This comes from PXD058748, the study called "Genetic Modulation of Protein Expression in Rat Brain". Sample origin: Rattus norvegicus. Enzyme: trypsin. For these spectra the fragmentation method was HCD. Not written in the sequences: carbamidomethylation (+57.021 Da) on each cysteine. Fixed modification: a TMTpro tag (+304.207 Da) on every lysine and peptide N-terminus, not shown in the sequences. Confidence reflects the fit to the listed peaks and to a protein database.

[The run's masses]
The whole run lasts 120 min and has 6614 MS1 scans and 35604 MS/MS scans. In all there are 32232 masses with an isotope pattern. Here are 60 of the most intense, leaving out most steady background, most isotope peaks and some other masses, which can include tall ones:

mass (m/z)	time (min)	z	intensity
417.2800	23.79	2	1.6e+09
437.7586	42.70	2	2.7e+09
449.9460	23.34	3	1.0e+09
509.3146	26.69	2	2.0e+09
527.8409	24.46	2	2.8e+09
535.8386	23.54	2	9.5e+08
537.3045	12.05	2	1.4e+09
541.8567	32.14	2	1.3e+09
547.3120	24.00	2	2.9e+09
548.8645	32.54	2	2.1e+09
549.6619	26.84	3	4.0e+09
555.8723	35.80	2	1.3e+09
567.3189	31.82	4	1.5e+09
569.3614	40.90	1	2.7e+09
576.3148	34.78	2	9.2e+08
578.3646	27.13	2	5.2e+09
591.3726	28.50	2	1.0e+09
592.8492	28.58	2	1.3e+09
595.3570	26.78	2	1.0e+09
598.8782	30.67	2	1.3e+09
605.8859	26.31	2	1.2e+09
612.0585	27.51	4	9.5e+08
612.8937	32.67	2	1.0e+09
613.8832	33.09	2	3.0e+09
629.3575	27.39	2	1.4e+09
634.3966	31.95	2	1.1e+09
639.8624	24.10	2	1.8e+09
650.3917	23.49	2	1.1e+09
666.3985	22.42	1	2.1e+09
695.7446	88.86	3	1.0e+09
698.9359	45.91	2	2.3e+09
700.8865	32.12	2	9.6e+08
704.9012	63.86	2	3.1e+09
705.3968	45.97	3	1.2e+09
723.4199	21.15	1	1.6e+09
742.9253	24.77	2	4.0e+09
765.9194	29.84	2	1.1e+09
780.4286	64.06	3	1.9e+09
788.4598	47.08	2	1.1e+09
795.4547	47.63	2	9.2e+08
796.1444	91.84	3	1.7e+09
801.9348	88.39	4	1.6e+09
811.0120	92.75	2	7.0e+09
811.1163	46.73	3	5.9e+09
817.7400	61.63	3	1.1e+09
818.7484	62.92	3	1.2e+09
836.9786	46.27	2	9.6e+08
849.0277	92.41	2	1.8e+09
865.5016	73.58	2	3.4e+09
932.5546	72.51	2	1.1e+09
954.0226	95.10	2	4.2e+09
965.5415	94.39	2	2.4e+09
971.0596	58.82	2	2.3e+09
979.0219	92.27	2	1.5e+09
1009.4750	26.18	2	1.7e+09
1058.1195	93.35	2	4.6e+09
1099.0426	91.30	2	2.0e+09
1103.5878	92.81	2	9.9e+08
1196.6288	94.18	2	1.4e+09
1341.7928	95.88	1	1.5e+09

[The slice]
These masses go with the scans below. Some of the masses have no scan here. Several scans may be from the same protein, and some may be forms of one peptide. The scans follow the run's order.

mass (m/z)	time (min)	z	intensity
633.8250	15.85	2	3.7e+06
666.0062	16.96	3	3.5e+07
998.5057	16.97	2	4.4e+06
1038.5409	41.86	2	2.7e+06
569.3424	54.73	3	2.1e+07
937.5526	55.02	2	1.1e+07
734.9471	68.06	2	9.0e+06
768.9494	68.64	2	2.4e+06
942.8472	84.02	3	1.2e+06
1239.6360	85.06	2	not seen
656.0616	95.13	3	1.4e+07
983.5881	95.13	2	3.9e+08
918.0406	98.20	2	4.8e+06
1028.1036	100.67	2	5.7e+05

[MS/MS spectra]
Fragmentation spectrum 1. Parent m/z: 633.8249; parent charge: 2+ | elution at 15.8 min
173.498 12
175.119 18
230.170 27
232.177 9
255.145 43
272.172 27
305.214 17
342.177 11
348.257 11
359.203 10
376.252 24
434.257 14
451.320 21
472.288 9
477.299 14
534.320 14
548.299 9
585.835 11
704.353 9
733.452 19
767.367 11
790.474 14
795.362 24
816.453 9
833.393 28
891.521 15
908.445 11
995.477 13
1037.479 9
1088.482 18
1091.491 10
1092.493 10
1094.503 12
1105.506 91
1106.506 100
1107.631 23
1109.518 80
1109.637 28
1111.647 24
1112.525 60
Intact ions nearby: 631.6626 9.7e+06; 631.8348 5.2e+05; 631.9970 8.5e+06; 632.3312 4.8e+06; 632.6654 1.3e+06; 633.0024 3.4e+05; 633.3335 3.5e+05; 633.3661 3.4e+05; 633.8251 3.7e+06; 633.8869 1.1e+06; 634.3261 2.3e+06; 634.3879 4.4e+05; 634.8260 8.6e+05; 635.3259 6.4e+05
Ions assigned: 175.119 y1+; 255.145 y2-NH3+; 272.172 y2+; 305.214 tag ion; 342.177 y3-NH3+; 359.203 y3+; 434.257 b1+; 472.288 y4+; 548.299 b2+; 767.367 a4+; 795.362 b4+; 833.393 y7+; 908.445 b5+; 995.477 b6+
Candidate: ENSCLSPR
Probability: 0.99
Another precursor seems to contribute: ATGPGQK, charge 2, m/z 633.89; its peaks: 451.320 y1+; 477.299 b2+; 534.320 b3+; 733.452 y4+; 790.474 y5+; 816.453 b6+; 891.521 y6+

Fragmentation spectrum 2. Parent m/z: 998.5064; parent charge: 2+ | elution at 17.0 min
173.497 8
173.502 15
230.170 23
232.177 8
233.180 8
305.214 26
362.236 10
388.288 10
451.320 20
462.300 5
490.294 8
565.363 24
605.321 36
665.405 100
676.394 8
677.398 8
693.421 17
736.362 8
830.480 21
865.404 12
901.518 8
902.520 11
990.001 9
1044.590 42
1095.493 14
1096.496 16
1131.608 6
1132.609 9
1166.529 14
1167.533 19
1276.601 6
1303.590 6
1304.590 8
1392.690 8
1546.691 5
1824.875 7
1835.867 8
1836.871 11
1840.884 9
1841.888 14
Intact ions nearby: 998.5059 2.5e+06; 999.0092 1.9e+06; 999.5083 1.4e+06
Ions assigned: 305.214 tag ion; 362.236 b1+; 451.320 y1+; 462.300 a2+; 490.294 b2+; 565.363 y2+; 605.321 b3+; 676.394 y3-NH3+; 693.421 y3+; 736.362 b4+; 830.480 y4+; 865.404 b5+; 901.518 y5+; 990.001 p-NH3++; 1095.493 b7+; 1096.496 b7+ isotope; 1131.608 y7+; 1132.609 y7+ isotope; 1166.529 b8+; 1167.533 b8+ isotope; 1303.590 b9+; 1304.590 b9+ isotope
Candidate: GQDMETEAHQNK
Probability: 0.99

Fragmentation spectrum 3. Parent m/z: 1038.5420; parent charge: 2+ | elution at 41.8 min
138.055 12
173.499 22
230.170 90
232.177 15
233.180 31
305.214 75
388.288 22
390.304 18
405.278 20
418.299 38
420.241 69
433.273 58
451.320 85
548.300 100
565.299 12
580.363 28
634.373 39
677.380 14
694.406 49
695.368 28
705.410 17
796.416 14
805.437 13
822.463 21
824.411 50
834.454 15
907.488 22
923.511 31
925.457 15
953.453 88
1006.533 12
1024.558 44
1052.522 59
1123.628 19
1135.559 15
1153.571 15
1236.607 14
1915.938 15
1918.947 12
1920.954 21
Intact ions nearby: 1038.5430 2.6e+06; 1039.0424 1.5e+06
Ions assigned: 305.214 tag ion; 405.278 a1+; 433.273 b1+; 451.320 y1+; 548.300 b2+; 580.363 y2+; 677.380 y3-NH3+; 694.406 y3+; 695.368 b3+; 796.416 a4+; 805.437 y4-NH3+; 822.463 y4+; 824.411 b4+; 923.511 y5+; 925.457 a5+; 953.453 b5+; 1024.558 y6+; 1052.522 b6+; 1123.628 y7+; 1135.559 b7-H2O+; 1153.571 b7+; 1236.607 b8-H2O+
Candidate: QDFEEVTTQNEK
Probability: 0.99

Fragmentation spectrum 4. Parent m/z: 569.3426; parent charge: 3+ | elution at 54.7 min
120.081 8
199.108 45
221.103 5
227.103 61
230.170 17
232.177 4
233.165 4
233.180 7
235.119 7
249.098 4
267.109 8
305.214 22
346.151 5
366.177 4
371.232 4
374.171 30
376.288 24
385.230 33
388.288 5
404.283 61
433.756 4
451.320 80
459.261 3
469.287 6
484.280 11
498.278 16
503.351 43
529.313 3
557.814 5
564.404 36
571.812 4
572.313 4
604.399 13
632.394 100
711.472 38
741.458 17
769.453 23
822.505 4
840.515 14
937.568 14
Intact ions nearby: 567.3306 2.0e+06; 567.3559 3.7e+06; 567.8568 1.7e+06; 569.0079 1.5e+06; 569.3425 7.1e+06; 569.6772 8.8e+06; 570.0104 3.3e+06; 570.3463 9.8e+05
Ions assigned: 120.081 imm. F; 199.108 int PE-CO; 227.103 int PE; 235.119 int HP; 249.098 int EH-H2O; 267.109 int EH; 305.214 tag ion; 366.177 int VEH; 374.171 int PEF; 376.288 a1+; 385.230 b4++; 404.283 b1+; 433.756 b5++; 451.320 y1+; 469.287 y5++; 498.278 b6++; 503.351 b2+; 564.404 y2+; 571.812 b7++; 572.313 b7++ isotope; 604.399 a3+; 632.394 b3+; 711.472 y3+; 741.458 a4+; 769.453 b4+; 822.505 y4-H2O+; 840.515 y4+; 937.568 y5+
Candidate: VVEHPEFLK
Probability: 0.99

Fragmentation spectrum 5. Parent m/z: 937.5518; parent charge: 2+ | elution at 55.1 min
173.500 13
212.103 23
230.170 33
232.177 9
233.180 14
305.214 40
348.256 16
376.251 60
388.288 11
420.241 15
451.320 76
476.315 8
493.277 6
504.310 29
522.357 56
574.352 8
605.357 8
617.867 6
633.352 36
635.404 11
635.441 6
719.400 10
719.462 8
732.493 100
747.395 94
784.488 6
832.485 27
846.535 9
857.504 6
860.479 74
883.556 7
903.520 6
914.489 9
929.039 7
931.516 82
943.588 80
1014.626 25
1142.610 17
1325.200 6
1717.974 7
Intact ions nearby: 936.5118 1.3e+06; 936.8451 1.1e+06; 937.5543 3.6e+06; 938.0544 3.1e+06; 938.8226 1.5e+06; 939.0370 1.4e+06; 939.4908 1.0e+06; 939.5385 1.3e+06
Ions assigned: 212.103 int PN; 305.214 tag ion; 348.256 a1+; 376.251 b1+; 451.320 y1+; 476.315 a2+; 493.277 int PNPLA; 504.310 b2+; 522.357 y2+; 605.357 a3+; 633.352 b3+; 635.441 y3+; 719.400 a4+; 732.493 y4+; 747.395 b4+; 832.485 a5+; 846.535 y5+; 860.479 b5+; 903.520 a6+; 914.489 b6-NH3+; 929.039 p-NH3++; 931.516 b6+; 943.588 y6+; 1014.626 y7+; 1142.610 b8+
Candidate: AQENIAPNPLAK
Probability: 0.99

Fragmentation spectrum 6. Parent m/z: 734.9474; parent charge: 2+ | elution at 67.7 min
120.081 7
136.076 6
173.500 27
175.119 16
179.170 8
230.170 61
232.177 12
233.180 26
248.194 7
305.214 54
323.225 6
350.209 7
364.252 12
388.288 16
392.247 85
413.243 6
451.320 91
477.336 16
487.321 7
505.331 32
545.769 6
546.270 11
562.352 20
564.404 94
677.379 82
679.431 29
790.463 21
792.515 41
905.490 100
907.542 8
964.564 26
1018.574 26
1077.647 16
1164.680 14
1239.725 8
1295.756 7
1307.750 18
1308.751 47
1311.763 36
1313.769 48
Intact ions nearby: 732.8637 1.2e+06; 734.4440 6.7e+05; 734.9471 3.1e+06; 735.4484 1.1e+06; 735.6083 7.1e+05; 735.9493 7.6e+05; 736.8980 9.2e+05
Ions assigned: 305.214 tag ion; 364.252 a1+; 392.247 b1+; 451.320 y1+; 477.336 a2+; 487.321 b2-H2O+; 505.331 b2+; 562.352 b3+; 564.404 y2+; 677.379 b4+; 679.431 y3+; 790.463 b5+; 792.515 y4+; 905.490 b6+; 907.542 y5+; 964.564 y6+; 1018.574 b7+; 1077.647 y7+
Candidate: SIGDLDLK
Probability: 0.99

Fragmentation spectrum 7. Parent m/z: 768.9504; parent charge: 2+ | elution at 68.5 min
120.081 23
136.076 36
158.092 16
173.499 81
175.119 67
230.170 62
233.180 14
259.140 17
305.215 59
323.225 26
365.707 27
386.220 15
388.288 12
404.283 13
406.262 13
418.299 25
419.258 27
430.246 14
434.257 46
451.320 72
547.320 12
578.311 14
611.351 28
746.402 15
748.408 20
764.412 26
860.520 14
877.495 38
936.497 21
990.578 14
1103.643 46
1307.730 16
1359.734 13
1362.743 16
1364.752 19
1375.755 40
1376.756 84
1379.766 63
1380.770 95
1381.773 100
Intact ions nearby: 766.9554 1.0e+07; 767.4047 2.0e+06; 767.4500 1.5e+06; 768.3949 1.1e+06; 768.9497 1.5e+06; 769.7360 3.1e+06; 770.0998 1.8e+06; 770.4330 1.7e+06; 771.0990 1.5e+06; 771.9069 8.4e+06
Ions assigned: 158.092 y1-NH3+; 175.119 y1+; 259.140 y2-NH3+; 305.215 tag ion; 406.262 a1+; 434.257 b1+; 547.320 y5+; 578.311 b3+; 746.402 b5-H2O+; 764.412 b5+; 860.520 y8+; 877.495 b6+; 990.578 b7+; 1103.643 y11+
Candidate: ESGVSLIATVTR
Probability: 0.99

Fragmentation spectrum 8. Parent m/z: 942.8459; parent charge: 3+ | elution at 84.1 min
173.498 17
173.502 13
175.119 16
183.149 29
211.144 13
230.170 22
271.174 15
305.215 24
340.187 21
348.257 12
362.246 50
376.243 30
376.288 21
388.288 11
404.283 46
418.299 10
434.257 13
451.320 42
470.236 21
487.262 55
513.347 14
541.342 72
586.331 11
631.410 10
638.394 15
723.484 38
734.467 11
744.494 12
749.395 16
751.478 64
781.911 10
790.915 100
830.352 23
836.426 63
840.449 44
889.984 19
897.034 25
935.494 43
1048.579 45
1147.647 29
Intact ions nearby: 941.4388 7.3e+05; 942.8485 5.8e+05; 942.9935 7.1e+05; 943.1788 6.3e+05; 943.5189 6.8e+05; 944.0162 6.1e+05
Ions assigned: 175.119 y1+; 183.149 int PI-CO; 211.144 int PI; 271.174 b2++; 305.215 tag ion; 340.187 int PLE; 376.243 b4++; 376.288 a1+; 404.283 b1+; 470.236 y4-NH3+; 487.262 y4+; 513.347 a2+; 541.342 b2+; 586.331 y5+; 638.394 b3+; 723.484 a4+; 749.395 y6+; 751.478 b4+; 781.911 b13-H2O++; 790.915 b13++; 836.426 y7+; 840.449 b14++; 889.984 b15++; 935.494 y8+; 1048.579 y9+; 1147.647 y10+
Candidate: VHPIPLESGGSSDVVLVSYVPSQR
Probability: 0.99

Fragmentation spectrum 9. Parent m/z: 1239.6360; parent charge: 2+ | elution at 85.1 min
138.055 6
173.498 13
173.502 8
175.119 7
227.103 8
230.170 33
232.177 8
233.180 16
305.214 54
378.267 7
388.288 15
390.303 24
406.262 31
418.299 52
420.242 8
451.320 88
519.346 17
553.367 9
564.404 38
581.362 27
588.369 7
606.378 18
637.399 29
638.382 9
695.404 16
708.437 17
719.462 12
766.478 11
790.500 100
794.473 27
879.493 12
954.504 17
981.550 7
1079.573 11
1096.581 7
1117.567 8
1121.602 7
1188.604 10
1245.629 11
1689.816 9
Ions assigned: 305.214 tag ion; 378.267 a1+; 406.262 b1+; 451.320 y1+; 519.346 b2+; 588.369 b3-H2O+; 606.378 b3+; 637.399 y2+; 708.437 y3+; 719.462 b4+; 879.493 b5+; 981.550 y5+; 1079.573 b7+; 1096.581 y6+
Candidate: TISLCAESTDDCLAWK
Probability: 0.90
Another precursor seems to contribute: LYGGVCYAGIDTDPELK, charge 2, m/z 1240.15; its peaks: 564.404 y2+; 581.362 b2+; 638.382 b3+; 695.404 b4+; 790.500 y4+; 794.473 b5+; 954.504 b6+; 1117.567 b7+; 1121.602 y7+; 1188.604 b8+; 1245.629 b9+; 1689.816 b13+

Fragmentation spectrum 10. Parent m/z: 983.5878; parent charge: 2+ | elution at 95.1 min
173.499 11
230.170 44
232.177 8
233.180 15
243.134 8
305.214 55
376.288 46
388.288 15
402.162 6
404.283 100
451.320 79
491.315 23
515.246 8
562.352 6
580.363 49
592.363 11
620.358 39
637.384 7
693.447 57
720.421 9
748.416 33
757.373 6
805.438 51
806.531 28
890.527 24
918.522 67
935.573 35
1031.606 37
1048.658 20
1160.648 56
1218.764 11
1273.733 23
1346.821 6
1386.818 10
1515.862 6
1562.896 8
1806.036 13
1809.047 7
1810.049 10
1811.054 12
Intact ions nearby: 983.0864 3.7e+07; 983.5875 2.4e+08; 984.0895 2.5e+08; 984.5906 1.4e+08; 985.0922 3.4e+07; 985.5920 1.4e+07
Ions assigned: 243.134 int IE; 305.214 tag ion; 376.288 a1+; 402.162 int SEQG; 404.283 b1+; 451.320 y1+; 491.315 b2+; 562.352 y2-H2O+; 580.363 y2+; 592.363 a3+; 620.358 b3+; 693.447 y3+; 720.421 a4+; 748.416 b4+; 805.438 b5+; 806.531 y4+; 890.527 a6+; 918.522 b6+; 935.573 y5+; 1031.606 b7+; 1048.658 y6+; 1160.648 b8+; 1218.764 y8+; 1273.733 b9+; 1346.821 y9+; 1386.818 b10+; 1515.862 b11+; 1562.896 y11+
Candidate: VSEQGLIEILEK
Probability: 0.99

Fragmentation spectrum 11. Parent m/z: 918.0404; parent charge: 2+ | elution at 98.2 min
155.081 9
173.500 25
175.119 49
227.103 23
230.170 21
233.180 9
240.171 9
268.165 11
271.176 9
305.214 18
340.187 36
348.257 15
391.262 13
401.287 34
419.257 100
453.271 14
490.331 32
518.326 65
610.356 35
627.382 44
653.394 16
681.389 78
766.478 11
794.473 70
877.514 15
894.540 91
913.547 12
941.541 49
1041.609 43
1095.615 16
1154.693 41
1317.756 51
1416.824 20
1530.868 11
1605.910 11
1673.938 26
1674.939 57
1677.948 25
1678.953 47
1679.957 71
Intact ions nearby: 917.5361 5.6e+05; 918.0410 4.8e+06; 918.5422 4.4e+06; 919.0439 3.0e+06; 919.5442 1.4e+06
Ions assigned: 155.081 int PG; 175.119 y1+; 227.103 int PE; 268.165 int PGI; 271.176 y2-NH3+; 305.214 tag ion; 340.187 int IPE; 391.262 a1+; 401.287 y3+; 419.257 b1+; 453.271 int IPEL; 490.331 a2+; 518.326 b2+; 610.356 y5-NH3+; 627.382 y5+; 653.394 a3+; 681.389 b3+; 766.478 a4+; 794.473 b4+; 877.514 y8-NH3+; 894.540 y8+; 913.547 a5+; 941.541 b5+; 1041.609 y9+; 1095.615 b7+; 1154.693 y10+; 1317.756 y11+; 1416.824 y12+
Candidate: NVYLFPGIPELLR
Probability: 0.99

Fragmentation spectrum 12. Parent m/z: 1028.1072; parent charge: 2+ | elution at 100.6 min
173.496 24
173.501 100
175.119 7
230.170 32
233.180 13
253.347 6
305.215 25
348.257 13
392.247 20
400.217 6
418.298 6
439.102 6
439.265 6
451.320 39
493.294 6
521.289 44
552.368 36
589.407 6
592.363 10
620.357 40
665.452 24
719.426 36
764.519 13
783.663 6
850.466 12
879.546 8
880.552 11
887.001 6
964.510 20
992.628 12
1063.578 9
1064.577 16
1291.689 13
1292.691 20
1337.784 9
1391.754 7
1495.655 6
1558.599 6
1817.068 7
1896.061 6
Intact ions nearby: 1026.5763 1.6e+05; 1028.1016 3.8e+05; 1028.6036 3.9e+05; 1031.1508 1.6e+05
Ions assigned: 305.215 tag ion; 392.247 b1+; 451.320 y1+; 493.294 a2+; 521.289 b2+; 552.368 y2+; 592.363 a3+; 620.357 b3+; 665.452 y3+; 719.426 b4+; 764.519 y4+; 850.466 b5+; 879.546 y5+; 964.510 b6+; 992.628 y6+; 1063.578 b7+; 1291.689 b9+; 1292.691 b9+ isotope
Candidate: SEVVMNVLDVLTK
Probability: 0.99

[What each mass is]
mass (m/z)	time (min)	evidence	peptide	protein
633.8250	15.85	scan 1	ENSCLSPR	Dock4
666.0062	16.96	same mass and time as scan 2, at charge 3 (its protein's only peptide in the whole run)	GQDMETEAHQNK	Tmed2 (rests on one peptide)
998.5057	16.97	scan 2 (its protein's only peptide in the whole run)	GQDMETEAHQNK	Tmed2 (rests on one peptide)
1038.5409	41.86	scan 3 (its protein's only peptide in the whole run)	QDFEEVTTQNEK	Rnf20 (rests on one peptide)
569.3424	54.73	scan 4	VVEHPEFLK	Gsn
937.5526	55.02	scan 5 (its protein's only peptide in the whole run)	AQENIAPNPLAK	Oscp1 (rests on one peptide)
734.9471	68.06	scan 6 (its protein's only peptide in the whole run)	SIGDLDLK	Ppm1k (rests on one peptide)
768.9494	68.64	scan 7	ESGVSLIATVTR	Dock4
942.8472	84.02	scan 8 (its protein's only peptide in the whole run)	VHPIPLESGGSSDVVLVSYVPSQR	Sh2b1 (rests on one peptide)
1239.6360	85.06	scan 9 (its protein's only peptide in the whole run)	TISLCAESTDDCLAWK	Plekhb2 (rests on one peptide)
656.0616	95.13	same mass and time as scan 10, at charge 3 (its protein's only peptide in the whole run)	VSEQGLIEILEK	Pdcd5 (rests on one peptide)
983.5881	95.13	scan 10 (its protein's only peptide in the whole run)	VSEQGLIEILEK	Pdcd5 (rests on one peptide)
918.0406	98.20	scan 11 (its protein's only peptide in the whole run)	NVYLFPGIPELLR	FAD synthase (A6J6F7) (rests on one peptide)
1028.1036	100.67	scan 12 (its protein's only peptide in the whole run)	SEVVMNVLDVLTK	Adcy8 (rests on one peptide)

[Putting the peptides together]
- Scans 1 and 7: 2 peptides of Dedicator of cytokinesis protein 4 (Dock4, A0A8I5ZNR8). These scans cover residues 1155-1166 and 1721-1728 of its 1978 residues.